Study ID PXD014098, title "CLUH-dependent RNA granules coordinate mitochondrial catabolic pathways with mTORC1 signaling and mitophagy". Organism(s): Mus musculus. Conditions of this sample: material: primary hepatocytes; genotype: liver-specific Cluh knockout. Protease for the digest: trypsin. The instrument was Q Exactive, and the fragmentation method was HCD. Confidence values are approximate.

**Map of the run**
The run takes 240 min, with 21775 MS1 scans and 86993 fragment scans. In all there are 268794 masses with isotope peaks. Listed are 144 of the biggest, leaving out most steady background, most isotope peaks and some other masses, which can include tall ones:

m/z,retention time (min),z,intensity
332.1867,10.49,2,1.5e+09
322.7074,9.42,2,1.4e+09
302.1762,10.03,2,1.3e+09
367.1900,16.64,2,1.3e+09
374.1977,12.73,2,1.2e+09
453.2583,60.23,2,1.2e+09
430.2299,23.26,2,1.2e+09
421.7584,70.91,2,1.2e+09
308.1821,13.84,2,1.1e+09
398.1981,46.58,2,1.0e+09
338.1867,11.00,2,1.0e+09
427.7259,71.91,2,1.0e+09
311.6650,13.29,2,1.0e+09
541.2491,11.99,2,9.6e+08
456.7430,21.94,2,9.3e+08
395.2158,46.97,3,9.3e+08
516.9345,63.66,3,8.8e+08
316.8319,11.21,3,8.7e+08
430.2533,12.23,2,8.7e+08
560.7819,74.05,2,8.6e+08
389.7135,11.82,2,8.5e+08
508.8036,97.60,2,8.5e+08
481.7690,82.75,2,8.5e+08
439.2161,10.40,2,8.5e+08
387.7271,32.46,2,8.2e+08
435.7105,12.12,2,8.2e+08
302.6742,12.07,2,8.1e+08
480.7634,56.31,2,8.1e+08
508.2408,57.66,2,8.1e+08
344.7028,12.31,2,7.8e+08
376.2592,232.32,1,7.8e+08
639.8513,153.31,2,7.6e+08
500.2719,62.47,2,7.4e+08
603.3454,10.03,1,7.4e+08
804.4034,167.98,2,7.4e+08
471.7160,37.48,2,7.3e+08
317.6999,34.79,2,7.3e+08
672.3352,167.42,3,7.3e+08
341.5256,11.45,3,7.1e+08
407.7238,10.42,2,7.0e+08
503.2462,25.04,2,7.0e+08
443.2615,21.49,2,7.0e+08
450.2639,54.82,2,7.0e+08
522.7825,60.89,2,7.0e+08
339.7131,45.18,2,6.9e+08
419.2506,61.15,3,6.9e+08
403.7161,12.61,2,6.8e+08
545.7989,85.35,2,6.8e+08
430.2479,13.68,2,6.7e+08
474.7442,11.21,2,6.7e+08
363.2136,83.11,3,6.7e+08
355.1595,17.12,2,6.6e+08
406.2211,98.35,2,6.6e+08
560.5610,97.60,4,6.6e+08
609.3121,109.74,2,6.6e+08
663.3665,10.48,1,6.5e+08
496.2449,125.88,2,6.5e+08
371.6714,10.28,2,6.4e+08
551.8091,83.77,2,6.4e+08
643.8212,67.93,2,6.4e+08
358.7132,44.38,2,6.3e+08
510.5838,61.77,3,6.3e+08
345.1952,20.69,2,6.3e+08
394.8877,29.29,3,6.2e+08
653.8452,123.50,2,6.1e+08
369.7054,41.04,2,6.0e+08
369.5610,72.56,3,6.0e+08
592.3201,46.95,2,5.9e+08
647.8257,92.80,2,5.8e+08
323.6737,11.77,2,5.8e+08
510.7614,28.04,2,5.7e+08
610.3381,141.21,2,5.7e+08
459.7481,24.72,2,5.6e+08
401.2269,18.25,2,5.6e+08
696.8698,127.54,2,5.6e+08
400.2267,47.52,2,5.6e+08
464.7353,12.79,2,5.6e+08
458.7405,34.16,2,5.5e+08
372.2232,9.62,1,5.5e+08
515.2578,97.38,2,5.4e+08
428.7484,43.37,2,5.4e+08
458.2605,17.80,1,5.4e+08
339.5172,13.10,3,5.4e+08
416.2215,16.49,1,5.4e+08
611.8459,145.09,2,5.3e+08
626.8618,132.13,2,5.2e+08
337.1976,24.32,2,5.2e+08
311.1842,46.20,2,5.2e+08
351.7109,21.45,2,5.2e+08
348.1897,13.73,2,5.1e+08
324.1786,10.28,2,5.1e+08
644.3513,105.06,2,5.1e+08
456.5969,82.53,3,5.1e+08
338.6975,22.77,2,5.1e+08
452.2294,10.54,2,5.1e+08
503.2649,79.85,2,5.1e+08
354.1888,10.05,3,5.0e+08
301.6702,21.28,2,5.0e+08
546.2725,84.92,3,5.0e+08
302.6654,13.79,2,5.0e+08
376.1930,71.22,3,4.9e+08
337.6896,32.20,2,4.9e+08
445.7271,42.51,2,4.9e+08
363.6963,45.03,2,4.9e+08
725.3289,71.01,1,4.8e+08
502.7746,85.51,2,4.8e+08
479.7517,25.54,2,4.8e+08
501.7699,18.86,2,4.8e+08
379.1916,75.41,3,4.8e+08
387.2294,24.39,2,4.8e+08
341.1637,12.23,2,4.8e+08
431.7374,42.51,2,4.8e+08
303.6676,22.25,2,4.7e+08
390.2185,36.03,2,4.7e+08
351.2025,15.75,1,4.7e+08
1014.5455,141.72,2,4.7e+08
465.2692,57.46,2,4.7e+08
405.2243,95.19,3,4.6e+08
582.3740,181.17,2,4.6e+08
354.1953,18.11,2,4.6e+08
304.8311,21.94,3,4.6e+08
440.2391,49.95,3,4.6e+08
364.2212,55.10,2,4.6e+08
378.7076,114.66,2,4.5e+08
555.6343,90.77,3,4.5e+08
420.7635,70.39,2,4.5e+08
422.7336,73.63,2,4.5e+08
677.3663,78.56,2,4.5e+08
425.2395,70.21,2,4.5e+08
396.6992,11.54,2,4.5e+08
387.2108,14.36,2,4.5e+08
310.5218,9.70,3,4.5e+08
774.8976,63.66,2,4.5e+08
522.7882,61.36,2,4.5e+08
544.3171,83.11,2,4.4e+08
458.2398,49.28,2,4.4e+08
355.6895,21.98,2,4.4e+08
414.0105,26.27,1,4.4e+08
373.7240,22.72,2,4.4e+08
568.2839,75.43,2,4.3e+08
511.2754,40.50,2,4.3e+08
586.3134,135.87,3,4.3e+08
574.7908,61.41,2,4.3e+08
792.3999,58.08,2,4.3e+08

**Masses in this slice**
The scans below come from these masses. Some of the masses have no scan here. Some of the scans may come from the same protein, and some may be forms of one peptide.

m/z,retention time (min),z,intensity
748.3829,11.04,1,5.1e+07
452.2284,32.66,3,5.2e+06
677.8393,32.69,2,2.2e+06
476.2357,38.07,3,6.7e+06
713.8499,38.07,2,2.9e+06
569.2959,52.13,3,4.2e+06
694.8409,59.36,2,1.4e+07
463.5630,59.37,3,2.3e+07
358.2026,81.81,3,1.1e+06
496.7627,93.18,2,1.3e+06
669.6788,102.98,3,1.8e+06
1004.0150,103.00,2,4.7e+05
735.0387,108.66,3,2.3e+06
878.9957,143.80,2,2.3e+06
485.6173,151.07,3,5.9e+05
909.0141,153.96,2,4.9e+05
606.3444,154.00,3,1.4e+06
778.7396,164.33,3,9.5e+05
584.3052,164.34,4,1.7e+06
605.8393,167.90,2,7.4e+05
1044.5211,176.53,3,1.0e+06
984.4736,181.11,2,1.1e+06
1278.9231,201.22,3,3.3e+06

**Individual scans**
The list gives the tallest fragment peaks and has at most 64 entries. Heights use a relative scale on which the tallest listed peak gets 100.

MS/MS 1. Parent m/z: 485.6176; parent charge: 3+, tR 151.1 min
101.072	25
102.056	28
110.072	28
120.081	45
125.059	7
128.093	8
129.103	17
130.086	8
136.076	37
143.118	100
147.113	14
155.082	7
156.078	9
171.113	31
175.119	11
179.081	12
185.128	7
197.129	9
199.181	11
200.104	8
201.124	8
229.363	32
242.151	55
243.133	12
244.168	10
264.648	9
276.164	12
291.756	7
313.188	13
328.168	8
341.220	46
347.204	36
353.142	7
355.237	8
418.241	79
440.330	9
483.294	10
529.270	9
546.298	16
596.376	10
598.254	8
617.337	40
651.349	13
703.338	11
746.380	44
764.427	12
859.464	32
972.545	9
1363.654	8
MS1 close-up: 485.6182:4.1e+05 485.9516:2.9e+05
Peptide call: GIALQLLEAQAATR, near certain, 99%
From: Epiplakin (Eppk1, Q8R0W0)
Peak assignments: imm Q at 101.07; imm E at 102.06; a2 at 143.12; b2 at 171.11; y1 at 175.12; internal-IA at 185.13; internal-AQ at 200.10; b3 at 242.15; internal-LE at 243.13; y5-H2O(2+) at 264.65; y2 at 276.16; internal-ALQ at 313.19; y3 at 347.20; b4 at 355.24; y4 at 418.24; b5 at 483.29; y5-NH3 at 529.27; y5 at 546.30; b6 at 596.38; y6 at 617.34; y7 at 746.38; y8 at 859.46; y9 at 972.55

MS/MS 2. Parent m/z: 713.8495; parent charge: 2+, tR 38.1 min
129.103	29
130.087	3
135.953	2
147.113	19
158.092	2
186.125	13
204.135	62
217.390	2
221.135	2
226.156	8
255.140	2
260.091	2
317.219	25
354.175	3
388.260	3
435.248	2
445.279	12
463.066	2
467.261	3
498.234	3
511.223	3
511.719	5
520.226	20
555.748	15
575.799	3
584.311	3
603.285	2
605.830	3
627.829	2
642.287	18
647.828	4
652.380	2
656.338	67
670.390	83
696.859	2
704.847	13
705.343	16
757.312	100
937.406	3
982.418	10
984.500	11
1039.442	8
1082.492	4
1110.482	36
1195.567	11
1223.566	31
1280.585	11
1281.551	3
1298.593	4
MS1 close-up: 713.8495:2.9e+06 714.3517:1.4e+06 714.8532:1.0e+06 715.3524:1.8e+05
Peptide call: DGSPREDPQGALGK, near certain, 99%
From: Epiplakin (Eppk1, Q8R0W0)
Peak assignments: y1-H2O at 129.10; y1-NH3 at 130.09; y1 at 147.11; y2-H2O at 186.13; y2 at 204.14; b3 at 260.09; y3 at 317.22; y4 at 388.26; y5 at 445.28; internal-PQGAL at 467.26; internal-PRED at 498.23; b10-H2O(2+) at 511.22; b10-NH3(2+) at 511.72; b10(2+) at 520.23; b11(2+) at 555.75; y11-NH3(2+) at 575.80; y11(2+) at 584.31; b12-H2O(2+) at 603.29; y12(2+) at 627.83; b6 at 642.29; y13-NH3(2+) at 647.83; y13(2+) at 656.34; y7 at 670.39; precursor-H2O(2+) at 704.85; precursor-NH3(2+) at 705.34; b7 at 757.31; b9 at 982.42; b10 at 1039.44; a11 at 1082.49; b11 at 1110.48; a12 at 1195.57; b12 at 1223.57; b13 at 1280.59

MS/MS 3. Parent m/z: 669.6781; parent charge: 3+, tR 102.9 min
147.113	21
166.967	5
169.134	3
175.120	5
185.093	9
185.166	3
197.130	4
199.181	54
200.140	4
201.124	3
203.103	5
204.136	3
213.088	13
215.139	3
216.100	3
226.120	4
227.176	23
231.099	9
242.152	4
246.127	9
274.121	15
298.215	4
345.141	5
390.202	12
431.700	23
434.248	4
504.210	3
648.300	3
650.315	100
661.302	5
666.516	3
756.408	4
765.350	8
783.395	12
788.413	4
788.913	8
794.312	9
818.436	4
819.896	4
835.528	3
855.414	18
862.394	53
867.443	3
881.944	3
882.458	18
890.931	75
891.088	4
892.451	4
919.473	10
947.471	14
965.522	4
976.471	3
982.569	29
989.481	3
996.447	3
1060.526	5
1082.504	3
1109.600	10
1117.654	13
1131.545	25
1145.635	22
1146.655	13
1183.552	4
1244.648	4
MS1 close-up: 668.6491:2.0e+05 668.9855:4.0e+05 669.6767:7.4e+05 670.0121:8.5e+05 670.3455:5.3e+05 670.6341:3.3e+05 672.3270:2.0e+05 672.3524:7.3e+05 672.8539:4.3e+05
Peptide call: LLAAERAVTGYPDPYGGEK, near certain, 99%
From: Epiplakin (Eppk1, Q8R0W0)
Peak assignments: y1 at 147.11; internal-PD-CO at 185.09; a2 at 199.18; internal-VT at 201.12; internal-PD at 213.09; b2 at 227.18; b3 at 298.22; y4 at 390.20; y8(2+) at 431.70; internal-PYGGE at 504.21; y6 at 650.32; y7 at 765.35; y15(2+) at 819.90; y16(2+) at 855.41; y8 at 862.39; y17(2+) at 890.93; y18(2+) at 947.47; b10 at 982.57; b11 at 1145.64

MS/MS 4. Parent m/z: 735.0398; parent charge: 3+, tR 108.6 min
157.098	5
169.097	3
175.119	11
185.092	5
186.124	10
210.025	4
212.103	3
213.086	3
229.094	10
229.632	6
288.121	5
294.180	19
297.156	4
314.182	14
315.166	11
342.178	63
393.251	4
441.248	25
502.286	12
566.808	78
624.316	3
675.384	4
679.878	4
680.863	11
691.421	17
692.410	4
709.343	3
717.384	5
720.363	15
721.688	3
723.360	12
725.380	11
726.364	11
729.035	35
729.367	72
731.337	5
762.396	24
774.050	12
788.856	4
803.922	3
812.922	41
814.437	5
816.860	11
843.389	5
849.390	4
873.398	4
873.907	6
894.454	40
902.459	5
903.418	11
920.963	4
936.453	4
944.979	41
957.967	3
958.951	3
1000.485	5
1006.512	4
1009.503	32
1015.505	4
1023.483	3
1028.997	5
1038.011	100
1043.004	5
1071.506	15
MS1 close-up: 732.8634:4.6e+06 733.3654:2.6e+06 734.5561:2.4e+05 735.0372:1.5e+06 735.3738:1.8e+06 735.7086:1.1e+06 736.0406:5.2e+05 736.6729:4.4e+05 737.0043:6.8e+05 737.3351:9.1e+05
Peptide call: KGETYTYIDEATRQALTSR, near certain, 99%
From: Epiplakin (Eppk1, Q8R0W0)
Peak assignments: b2-NH3 at 169.10; y1 at 175.12; b2 at 186.12; internal-GET at 288.12; b3-H2O at 297.16; b3 at 315.17; y9(2+) at 502.29; y10(2+) at 566.81; y11(2+) at 624.32; y6 at 675.38; y12(2+) at 680.86; precursor-H2O(3+) at 729.04; precursor-NH3(3+) at 729.37; y13(2+) at 762.40; y14-H2O(2+) at 803.92; y14(2+) at 812.92; b7 at 843.39; y15(2+) at 894.45; b16(2+) at 920.96; y16-NH3(2+) at 936.45; y16(2+) at 944.98; y17-H2O(2+) at 1000.49; y17(2+) at 1009.50; y18-H2O(2+) at 1029.00; y18(2+) at 1038.01; b9 at 1071.51

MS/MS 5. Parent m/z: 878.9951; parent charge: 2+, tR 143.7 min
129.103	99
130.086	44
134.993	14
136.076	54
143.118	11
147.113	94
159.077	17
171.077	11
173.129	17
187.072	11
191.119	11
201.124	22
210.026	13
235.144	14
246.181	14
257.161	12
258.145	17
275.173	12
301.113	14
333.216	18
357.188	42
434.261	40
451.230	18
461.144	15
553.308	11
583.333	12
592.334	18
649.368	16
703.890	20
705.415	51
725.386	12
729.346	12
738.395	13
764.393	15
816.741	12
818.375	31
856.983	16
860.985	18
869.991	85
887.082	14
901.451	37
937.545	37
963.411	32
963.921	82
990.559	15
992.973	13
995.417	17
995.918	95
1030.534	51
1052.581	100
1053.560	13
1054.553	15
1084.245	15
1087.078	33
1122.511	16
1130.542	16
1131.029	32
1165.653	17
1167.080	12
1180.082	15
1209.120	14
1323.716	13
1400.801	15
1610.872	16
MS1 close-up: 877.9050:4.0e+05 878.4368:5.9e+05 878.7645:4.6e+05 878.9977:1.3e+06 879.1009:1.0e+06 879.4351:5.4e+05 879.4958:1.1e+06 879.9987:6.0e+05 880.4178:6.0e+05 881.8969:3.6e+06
Peptide call: (ac)-ASRPVTLGIDLGTTSVK, near certain, 99%
From: Sedoheptulokinase (Shpk, Q9D5J6)
Peak assignments: y1-H2O at 129.10; y1-NH3 at 130.09; y1 at 147.11; y2 at 246.18; y3 at 333.22; b3 at 357.19; y4 at 434.26; b5 at 553.31; b11(2+) at 583.33; y6 at 592.33; b14-H2O(2+) at 703.89; y7 at 705.42; precursor-H2O(2+) at 869.99; b9 at 937.55; y10 at 990.56; b10 at 1052.58; b11 at 1165.65; b13 at 1323.72; y14 at 1400.80; b16 at 1610.87
Likely co-fragmented peptide: GENC(cam)IAAGRLFVEDSIHDQFVQK/3 at m/z 878.43, with b2 at 187.07; y2 at 275.17; b3 at 301.11; b4 at 461.14; y5 at 649.37; y6 at 764.39; y7 at 901.45

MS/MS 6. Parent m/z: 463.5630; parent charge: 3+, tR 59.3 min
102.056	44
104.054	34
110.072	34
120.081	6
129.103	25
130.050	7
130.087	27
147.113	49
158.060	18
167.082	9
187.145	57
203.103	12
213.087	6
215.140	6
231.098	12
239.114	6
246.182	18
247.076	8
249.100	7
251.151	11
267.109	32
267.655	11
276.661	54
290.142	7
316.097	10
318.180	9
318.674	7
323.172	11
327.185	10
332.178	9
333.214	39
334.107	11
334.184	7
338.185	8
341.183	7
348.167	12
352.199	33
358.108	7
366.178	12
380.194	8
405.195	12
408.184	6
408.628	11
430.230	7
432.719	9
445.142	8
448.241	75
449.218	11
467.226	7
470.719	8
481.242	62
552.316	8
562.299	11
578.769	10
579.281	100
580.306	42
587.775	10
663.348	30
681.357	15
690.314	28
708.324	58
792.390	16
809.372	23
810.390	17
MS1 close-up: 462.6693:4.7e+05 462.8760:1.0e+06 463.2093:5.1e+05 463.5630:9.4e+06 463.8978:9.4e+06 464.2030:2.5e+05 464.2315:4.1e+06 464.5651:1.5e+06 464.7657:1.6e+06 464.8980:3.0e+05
Peptide call: TIHEVTEMDSVK, near certain, 99%
From: Epiplakin (Eppk1, Q8R0W0)
Peak assignments: imm E at 102.06; imm M at 104.05; imm H at 110.07; y1-H2O at 129.10; y1-NH3 at 130.09; y1 at 147.11; a2 at 187.15; internal-TE-CO at 203.10; internal-TE-H2O at 213.09; b2 at 215.14; internal-TE at 231.10; internal-HE-CO at 239.11; y2 at 246.18; internal-MD at 247.08; internal-HE-H2O at 249.10; internal-IH at 251.15; internal-HE at 267.11; y5(2+) at 290.14; internal-MDS-H2O at 316.10; b6-H2O(2+) at 332.18; y3 at 333.21; internal-MDS at 334.11; b6(2+) at 341.18; internal-HEV-H2O at 348.17; b3 at 352.20; internal-HEV at 366.18; internal-IHE at 380.19; y4-H2O at 430.23; y4 at 448.24; internal-HEVT at 467.23; b4 at 481.24; a5 at 552.32; b5-H2O at 562.30; y10-H2O(2+) at 578.77; y5 at 579.28; b5 at 580.31; y10(2+) at 587.78; b6-H2O at 663.35; b6 at 681.36; y6-H2O at 690.31; y6 at 708.32; b7-H2O at 792.39; y7 at 809.37

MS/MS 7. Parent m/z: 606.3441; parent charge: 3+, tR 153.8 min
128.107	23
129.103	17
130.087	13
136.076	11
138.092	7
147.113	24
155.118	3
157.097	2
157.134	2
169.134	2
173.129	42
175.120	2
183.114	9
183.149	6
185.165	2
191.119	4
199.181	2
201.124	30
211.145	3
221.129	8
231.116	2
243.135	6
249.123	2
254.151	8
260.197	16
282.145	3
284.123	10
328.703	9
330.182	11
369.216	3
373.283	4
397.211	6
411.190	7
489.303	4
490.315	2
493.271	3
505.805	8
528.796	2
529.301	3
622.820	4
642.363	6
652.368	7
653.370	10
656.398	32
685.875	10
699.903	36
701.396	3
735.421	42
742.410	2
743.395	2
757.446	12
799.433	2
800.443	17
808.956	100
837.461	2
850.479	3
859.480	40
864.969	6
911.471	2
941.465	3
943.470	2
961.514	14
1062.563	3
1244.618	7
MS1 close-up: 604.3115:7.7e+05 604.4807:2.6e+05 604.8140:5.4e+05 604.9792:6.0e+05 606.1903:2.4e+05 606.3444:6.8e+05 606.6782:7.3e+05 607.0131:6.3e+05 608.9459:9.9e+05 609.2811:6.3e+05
Peptide call: VTFAGLRDTVTPGELLK, near certain, 99%
From: Epiplakin (Eppk1, Q8R0W0)
Peak assignments: y1-H2O at 129.10; y1-NH3 at 130.09; y1 at 147.11; a2 at 173.13; b2-H2O at 183.11; b2 at 201.12; internal-TF-CO at 221.13; internal-EL at 243.14; internal-TF at 249.12; y2 at 260.20; internal-PGE at 284.12; y6(2+) at 328.70; b3-H2O at 330.18; y3 at 373.28; internal-PGEL at 397.21; y6 at 656.40; y13(2+) at 699.90; y14(2+) at 735.42; y7 at 757.45; y15-NH3(2+) at 800.44; y15(2+) at 808.96; y16-H2O(2+) at 850.48; y16(2+) at 859.48; b9 at 961.51

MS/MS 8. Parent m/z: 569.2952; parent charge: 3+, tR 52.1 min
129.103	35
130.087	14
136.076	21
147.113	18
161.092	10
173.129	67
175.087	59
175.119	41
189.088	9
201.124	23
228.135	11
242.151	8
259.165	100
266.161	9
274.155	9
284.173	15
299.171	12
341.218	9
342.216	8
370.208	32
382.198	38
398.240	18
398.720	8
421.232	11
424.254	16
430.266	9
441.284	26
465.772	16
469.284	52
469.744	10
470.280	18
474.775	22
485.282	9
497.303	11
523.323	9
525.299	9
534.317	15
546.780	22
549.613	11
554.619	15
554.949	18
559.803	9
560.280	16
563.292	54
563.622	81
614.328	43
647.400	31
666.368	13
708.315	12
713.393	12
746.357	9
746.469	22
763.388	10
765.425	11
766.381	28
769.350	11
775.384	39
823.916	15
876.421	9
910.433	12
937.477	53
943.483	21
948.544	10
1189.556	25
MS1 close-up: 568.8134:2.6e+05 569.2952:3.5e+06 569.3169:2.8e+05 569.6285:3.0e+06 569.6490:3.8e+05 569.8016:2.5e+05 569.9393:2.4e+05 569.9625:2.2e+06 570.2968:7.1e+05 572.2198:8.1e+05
Peptide call: RTVQEVTEMDSVRR, near certain, 99%
From: Epiplakin (Eppk1, Q8R0W0)
Peak assignments: y1 at 175.12; y4(2+) at 259.17; y6(2+) at 382.20; b7-H2O(2+) at 398.72; b4 at 485.28; y9(2+) at 546.78; precursor-H2O(3+) at 563.29; precursor-NH3(3+) at 563.62; b5 at 614.33; b6 at 713.39; y6-NH3 at 746.36; y6 at 763.39; b13(2+) at 766.38; y13(2+) at 775.38; b8 at 943.48; b10 at 1189.56

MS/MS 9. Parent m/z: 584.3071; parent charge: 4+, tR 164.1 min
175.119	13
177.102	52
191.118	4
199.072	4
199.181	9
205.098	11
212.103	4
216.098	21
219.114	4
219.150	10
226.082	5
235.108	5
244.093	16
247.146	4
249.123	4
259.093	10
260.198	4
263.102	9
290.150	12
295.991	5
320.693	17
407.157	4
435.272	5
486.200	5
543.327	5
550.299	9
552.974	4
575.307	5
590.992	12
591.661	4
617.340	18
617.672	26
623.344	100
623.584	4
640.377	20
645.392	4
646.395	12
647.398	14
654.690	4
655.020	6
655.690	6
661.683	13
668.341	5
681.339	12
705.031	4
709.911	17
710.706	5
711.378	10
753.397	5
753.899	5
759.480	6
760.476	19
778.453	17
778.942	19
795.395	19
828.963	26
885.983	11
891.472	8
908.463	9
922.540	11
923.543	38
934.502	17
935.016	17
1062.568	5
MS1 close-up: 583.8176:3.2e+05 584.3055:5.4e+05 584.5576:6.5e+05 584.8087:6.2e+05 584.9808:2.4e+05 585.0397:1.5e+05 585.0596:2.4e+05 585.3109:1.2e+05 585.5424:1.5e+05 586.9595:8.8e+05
Peptide call: GFFDPNTHENLTYLQLLRR, near certain, 99%
From: Epiplakin (Eppk1, Q8R0W0)
Peak assignments: y1 at 175.12; a2 at 177.10; b2 at 205.10; y13(3+) at 552.97; y14(3+) at 590.99; y15(3+) at 623.34; y10(2+) at 645.39; y16(3+) at 661.68; y11(2+) at 709.91; y17(3+) at 710.71; y13(2+) at 828.96; y14(2+) at 885.98; y15(2+) at 934.50

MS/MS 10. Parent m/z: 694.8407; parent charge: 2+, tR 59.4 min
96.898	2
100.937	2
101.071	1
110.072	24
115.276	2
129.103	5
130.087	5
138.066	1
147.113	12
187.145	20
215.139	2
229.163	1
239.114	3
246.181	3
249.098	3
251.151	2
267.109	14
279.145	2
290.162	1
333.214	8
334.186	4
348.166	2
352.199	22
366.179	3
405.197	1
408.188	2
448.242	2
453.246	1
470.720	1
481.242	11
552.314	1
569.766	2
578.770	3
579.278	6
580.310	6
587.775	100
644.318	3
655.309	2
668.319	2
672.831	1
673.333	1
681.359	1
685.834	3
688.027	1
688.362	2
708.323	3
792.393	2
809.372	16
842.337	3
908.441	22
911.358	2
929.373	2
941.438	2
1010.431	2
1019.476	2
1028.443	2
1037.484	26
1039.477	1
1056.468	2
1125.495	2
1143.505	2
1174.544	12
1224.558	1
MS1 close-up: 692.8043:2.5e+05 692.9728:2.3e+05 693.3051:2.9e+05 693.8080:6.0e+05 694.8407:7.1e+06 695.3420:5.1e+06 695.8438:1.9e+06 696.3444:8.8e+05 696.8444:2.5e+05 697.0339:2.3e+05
Same neutral mass as scan 6, at another charge and at about the same time. The peaks in common include that scan's y1, y2, y3, y4, y5, y6, y7 and y10(2+).
Peptide call: TIHEVTEMDSVK, near certain, 99%
From: Epiplakin (Eppk1, Q8R0W0)
Peak assignments: imm H at 110.07; y1-H2O at 129.10; y1-NH3 at 130.09; y1 at 147.11; a2 at 187.15; b2 at 215.14; internal-HE-CO at 239.11; y2 at 246.18; internal-HE-H2O at 249.10; internal-IH at 251.15; internal-HE at 267.11; y3 at 333.21; b3-H2O at 334.19; internal-HEV-H2O at 348.17; b3 at 352.20; internal-HEV at 366.18; y4 at 448.24; a4 at 453.25; b4 at 481.24; a5 at 552.31; y10-H2O(2+) at 578.77; y5 at 579.28; b5 at 580.31; y10(2+) at 587.78; y11(2+) at 644.32; b6 at 681.36; precursor-H2O(2+) at 685.83; y6 at 708.32; b7-H2O at 792.39; y7 at 809.37; y8 at 908.44; b8 at 941.44; y9-H2O at 1019.48; y9 at 1037.48; b9 at 1056.47; b10-H2O at 1125.50; b10 at 1143.51; y10 at 1174.54; b11-H2O at 1224.56

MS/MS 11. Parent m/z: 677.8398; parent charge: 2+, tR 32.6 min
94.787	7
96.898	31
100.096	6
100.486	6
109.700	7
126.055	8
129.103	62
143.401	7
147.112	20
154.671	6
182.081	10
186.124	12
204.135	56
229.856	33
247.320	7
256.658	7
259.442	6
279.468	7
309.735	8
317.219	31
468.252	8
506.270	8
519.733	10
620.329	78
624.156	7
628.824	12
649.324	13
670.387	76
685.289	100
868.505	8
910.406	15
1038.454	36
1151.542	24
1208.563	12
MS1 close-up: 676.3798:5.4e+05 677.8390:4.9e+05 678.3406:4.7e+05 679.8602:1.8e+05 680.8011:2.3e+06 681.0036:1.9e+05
Peptide call: DGSPRGDPQGALGK, very likely, 90%
From: Epiplakin (Eppk1, Q8R0W0)
Peak assignments: y1-H2O at 129.10; y1 at 147.11; y2-H2O at 186.12; y2 at 204.14; y3 at 317.22; b11(2+) at 519.73; y13(2+) at 620.33; y7 at 670.39; b7 at 685.29; b9 at 910.41; b11 at 1038.45; b12 at 1151.54; b13 at 1208.56

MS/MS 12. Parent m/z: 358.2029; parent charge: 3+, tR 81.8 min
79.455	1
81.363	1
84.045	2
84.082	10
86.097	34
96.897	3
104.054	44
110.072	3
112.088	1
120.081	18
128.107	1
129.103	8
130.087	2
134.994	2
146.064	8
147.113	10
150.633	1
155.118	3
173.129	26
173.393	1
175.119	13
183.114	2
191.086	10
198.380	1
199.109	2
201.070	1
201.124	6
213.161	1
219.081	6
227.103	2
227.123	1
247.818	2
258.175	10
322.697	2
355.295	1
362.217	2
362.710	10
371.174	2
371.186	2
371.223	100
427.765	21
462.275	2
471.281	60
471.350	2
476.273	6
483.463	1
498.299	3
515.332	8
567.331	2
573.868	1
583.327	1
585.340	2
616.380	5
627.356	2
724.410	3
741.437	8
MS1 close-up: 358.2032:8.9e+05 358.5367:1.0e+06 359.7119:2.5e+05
Peptide call: MSIPEALRR, near certain, 99%
From: Epiplakin (Eppk1, Q8R0W0)
Peak assignments: imm E-H2O at 84.05; imm L/I at 86.10; imm M at 104.05; imm R-NH3 at 112.09; internal-SI-CO at 173.13; y1 at 175.12; internal-SI-H2O at 183.11; a2 at 191.09; internal-PE-CO at 199.11; b2-H2O at 201.07; internal-SI at 201.12; b2 at 219.08; internal-PE at 227.10; y6(3+) at 247.82; y4(2+) at 258.18; y5(2+) at 322.70; y6-H2O(2+) at 362.22; y6-NH3(2+) at 362.71; y6(2+) at 371.22; y7(2+) at 427.77; y8-H2O(2+) at 462.28; y8(2+) at 471.28; y5-NH3 at 627.36; y6-NH3 at 724.41; y6 at 741.44

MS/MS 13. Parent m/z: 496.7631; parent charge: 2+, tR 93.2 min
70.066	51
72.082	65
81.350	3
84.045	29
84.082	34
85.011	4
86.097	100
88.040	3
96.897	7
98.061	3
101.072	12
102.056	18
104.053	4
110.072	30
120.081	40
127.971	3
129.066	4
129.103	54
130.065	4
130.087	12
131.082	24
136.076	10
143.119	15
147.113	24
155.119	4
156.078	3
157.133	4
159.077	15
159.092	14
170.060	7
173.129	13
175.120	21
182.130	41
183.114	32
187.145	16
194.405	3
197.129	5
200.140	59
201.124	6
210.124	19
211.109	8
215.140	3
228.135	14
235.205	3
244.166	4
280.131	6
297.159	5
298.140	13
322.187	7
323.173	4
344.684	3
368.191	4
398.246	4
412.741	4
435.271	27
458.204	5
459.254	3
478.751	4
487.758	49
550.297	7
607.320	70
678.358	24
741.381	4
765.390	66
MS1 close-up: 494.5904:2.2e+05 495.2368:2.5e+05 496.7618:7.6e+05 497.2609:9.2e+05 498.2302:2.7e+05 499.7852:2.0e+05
Peptide call: QVSAGDLFR, near certain, 99%
From: Epiplakin (Eppk1, Q8R0W0)
Peak assignments: imm V at 72.08; imm Q-NH3 at 84.05; imm L/I at 86.10; imm D at 88.04; a1 at 101.07; imm F at 120.08; internal-AG at 129.07; internal-SA-CO at 131.08; internal-SA at 159.08; y1 at 175.12; a2 at 200.14; b2-H2O at 210.12; b2-NH3 at 211.11; b2 at 228.14; b3-H2O at 297.16; b3-NH3 at 298.14; y2 at 322.19; b4-H2O at 368.19; y3 at 435.27; precursor-H2O(2+) at 487.76; y4 at 550.30; y5 at 607.32; y6 at 678.36; y7 at 765.39

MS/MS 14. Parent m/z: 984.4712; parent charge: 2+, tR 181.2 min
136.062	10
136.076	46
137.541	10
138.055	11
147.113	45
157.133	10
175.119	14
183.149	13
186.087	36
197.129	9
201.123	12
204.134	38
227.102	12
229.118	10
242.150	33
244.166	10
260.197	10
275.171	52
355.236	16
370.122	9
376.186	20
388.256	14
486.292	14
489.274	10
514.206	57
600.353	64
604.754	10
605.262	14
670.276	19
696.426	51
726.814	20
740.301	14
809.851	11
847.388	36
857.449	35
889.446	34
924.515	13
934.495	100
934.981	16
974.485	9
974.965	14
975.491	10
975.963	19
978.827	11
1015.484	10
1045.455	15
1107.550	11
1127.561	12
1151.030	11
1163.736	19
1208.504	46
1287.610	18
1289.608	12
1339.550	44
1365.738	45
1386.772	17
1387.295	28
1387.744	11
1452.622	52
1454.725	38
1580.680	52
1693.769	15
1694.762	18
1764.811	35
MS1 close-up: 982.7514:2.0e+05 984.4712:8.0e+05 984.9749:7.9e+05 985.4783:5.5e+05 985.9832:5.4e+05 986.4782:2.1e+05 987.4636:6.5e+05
Peptide call: C(pyrocam)VRDPETGFYMLQLAGK, likely, 70%
From: Epiplakin (Eppk1, Q8R0W0), if the peptide is right
Peak assignments: imm Y at 136.08; y1 at 147.11; y2 at 204.13; internal-PE at 227.10; internal-LQ at 242.15; y3 at 275.17; internal-LQL at 355.24; y4 at 388.26; b4 at 514.21; b10(2+) at 604.75; b11(2+) at 670.28; b12(2+) at 726.81; b6 at 740.30; b14(2+) at 847.39; precursor-NH3(2+) at 975.96; b10 at 1208.50; b11 at 1339.55; b12 at 1452.62; y13 at 1454.73; b13 at 1580.68; b14 at 1693.77; b14 M+1 at 1694.76; b15 at 1764.81

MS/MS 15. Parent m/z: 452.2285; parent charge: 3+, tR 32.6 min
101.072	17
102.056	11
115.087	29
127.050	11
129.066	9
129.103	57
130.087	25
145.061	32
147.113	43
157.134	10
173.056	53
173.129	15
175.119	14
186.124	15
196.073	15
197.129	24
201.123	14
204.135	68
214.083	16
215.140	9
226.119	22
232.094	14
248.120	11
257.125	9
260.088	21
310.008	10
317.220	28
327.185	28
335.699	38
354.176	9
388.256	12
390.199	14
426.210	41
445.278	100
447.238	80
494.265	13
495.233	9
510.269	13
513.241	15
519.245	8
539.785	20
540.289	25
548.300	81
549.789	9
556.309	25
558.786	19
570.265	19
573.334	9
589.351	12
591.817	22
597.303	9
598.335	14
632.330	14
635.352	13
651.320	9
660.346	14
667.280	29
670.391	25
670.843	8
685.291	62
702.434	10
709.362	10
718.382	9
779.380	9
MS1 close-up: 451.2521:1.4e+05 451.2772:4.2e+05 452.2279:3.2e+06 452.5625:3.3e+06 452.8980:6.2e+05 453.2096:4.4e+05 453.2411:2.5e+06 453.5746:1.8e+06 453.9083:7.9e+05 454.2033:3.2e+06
The same neutral mass as scan 11, in a different charge state and at about the same time. The peaks in common include that scan's b7, y1, y2, y3 and y7.
Peptide call: DGSPRGDPQGALGK, near certain, 99%
From: Epiplakin (Eppk1, Q8R0W0)
Peak assignments: imm Q at 101.07; internal-GA at 129.07; y1-H2O at 129.10; y1-NH3 at 130.09; a2 at 145.06; y1 at 147.11; b2 at 173.06; y2-H2O at 186.12; y2 at 204.14; internal-PQ at 226.12; a3 at 232.09; b5-H2O(2+) at 248.12; b5(2+) at 257.13; b3 at 260.09; y3 at 317.22; y7-NH3(2+) at 327.19; y7(2+) at 335.70; internal-PQGA at 354.18; y4 at 388.26; internal-PRGD at 426.21; y5 at 445.28; b5-H2O at 495.23; b5 at 513.24; y11-NH3(2+) at 539.79; y11-NH3(2+) M+1 at 540.29; y11(2+) at 548.30; y6-NH3 at 556.31; b6 at 570.27; y6 at 573.33; y12(2+) at 591.82; internal-PRGDPQ at 651.32; b7-H2O at 667.28; y7 at 670.39; b7 at 685.29

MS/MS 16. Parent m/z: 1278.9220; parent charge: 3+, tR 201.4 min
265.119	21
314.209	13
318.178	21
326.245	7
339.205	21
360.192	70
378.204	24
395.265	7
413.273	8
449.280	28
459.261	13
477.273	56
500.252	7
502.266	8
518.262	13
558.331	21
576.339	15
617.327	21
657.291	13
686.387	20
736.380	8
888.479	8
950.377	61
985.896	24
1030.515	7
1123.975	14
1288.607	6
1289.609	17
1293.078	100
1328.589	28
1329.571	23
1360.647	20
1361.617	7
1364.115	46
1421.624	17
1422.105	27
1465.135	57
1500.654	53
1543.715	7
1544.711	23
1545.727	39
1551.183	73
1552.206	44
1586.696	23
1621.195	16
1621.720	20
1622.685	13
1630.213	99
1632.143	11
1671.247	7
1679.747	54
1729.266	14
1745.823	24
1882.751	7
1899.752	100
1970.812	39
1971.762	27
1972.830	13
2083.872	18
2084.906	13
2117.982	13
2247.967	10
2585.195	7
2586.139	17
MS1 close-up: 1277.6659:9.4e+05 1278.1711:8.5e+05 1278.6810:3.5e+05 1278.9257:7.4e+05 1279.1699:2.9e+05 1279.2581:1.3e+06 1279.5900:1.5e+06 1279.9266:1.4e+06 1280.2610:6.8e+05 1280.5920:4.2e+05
Peptide call: unknown

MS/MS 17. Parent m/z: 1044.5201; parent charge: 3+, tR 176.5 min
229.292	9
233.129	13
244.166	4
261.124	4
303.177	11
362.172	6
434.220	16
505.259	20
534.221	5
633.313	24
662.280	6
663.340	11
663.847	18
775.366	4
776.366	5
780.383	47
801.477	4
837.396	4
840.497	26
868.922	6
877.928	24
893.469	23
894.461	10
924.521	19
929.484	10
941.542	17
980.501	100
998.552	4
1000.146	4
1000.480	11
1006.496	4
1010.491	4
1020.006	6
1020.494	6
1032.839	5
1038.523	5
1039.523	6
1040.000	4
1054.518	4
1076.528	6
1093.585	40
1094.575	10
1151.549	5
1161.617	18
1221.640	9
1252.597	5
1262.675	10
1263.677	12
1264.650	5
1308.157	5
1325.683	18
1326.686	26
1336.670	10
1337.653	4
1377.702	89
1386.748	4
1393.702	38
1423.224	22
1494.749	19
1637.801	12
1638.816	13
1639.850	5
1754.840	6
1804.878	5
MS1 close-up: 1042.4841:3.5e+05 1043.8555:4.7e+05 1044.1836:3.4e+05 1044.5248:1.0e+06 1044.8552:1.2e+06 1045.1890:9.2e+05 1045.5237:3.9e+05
Peptide call: LLSAERAVTGYTDPYTGDQISLFQAMQR, near certain, 99%
From: Epiplakin (Eppk1, Q8R0W0)
Peak assignments: internal-PY-CO at 233.13; internal-PY at 261.12; y2 at 303.18; internal-PYT at 362.17; y3 at 434.22; y4 at 505.26; internal-PYTGD at 534.22; y5 at 633.31; internal-PYTGDQ at 662.28; y6 at 780.38; b8 at 840.50; y15-H2O(2+) at 868.92; y15(2+) at 877.93; y7 at 893.47; b9-NH3 at 924.52; b9 at 941.54; y8 at 980.50; b10 at 998.55; b19(2+) at 1020.01; precursor-H2O(3+) at 1038.52; b20(2+) at 1076.53; y9 at 1093.59; b11 at 1161.62; y10 at 1221.64; b12 at 1262.68; b12 M+1 at 1263.68; y11 at 1336.67; b13 at 1377.70; y12 at 1393.70; y13 at 1494.75; b15 at 1637.80; b15 M+1 at 1638.82; y15 at 1754.84

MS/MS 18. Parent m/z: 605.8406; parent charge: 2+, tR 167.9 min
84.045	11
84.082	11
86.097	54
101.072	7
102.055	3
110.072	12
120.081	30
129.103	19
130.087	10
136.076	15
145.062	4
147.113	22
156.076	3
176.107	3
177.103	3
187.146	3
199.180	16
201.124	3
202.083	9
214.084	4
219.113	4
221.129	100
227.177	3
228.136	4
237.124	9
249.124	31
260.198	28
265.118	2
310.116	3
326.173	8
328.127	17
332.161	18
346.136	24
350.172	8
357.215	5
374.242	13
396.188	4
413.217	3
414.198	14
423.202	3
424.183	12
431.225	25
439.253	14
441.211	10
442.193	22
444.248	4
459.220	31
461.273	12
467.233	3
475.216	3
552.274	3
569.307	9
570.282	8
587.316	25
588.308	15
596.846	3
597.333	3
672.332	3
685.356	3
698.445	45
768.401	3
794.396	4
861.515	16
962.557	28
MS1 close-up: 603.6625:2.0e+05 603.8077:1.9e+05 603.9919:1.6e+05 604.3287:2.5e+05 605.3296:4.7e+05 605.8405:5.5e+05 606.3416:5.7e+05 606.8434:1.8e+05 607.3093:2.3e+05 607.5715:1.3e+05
Peptide call: TFTYPLDLIK, near certain, 99%
From: Mitochondrial thiamine pyrophosphate carrier (Slc25a19, Q9DAM5)
Peak assignments: imm K-NH3 at 84.08; imm L/I at 86.10; imm F at 120.08; y1-H2O at 129.10; y1-NH3 at 130.09; imm Y at 136.08; y1 at 147.11; internal-LI-CO at 199.18; a2 at 221.13; internal-LI at 227.18; internal-TY-CO at 237.12; b2 at 249.12; y2 at 260.20; internal-TY at 265.12; internal-PLD at 326.17; b3-H2O at 332.16; b3 at 350.17; internal-PLDL at 439.25; precursor-NH3(2+) at 597.33; y6 at 698.45; y7 at 861.52; y8 at 962.56

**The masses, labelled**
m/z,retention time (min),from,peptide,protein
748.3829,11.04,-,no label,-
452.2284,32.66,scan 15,DGSPRGDPQGALGK,Eppk1
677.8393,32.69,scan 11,DGSPRGDPQGALGK,Eppk1
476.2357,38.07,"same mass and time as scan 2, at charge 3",DGSPREDPQGALGK,Eppk1
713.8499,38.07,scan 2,DGSPREDPQGALGK,Eppk1
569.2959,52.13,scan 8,RTVQEVTEMDSVRR,Eppk1
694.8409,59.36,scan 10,TIHEVTEMDSVK,Eppk1
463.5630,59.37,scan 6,TIHEVTEMDSVK,Eppk1
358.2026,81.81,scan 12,MSIPEALRR,Eppk1
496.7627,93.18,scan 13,QVSAGDLFR,Eppk1
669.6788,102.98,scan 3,LLAAERAVTGYPDPYGGEK,Eppk1
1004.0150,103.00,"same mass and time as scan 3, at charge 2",LLAAERAVTGYPDPYGGEK,Eppk1
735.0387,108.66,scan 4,KGETYTYIDEATRQALTSR,Eppk1
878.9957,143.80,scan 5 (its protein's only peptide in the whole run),(ac)-ASRPVTLGIDLGTTSVK,Shpk (rests on one peptide)
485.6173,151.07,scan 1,GIALQLLEAQAATR,Eppk1
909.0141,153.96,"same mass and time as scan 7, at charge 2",VTFAGLRDTVTPGELLK,Eppk1
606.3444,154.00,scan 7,VTFAGLRDTVTPGELLK,Eppk1
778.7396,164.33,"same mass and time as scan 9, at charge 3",GFFDPNTHENLTYLQLLRR,Eppk1
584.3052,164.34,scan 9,GFFDPNTHENLTYLQLLRR,Eppk1
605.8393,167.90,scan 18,TFTYPLDLIK,Slc25a19
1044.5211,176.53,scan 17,LLSAERAVTGYTDPYTGDQISLFQAMQR,Eppk1
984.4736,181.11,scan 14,C(pyrocam)VRDPETGFYMLQLAGK (uncertain),"Eppk1, if the peptide is right"
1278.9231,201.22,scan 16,no label,-

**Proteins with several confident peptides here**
- Scans 1, 2, 3, 4, 6, 7, 8, 9, 10, 11, 12, 13, 15 and 17: 12 peptides of Epiplakin (Eppk1, Q8R0W0). These scans cover residues 119-137, 320-333, 566-582, 1535-1543, 1560-1573, 1593-1601, 1770-1788, 2308-2335, 2393-2411, 2506-2519, 2729-2740 and 6111-6124 of its 6548 residues. Scan 14 may belong here too.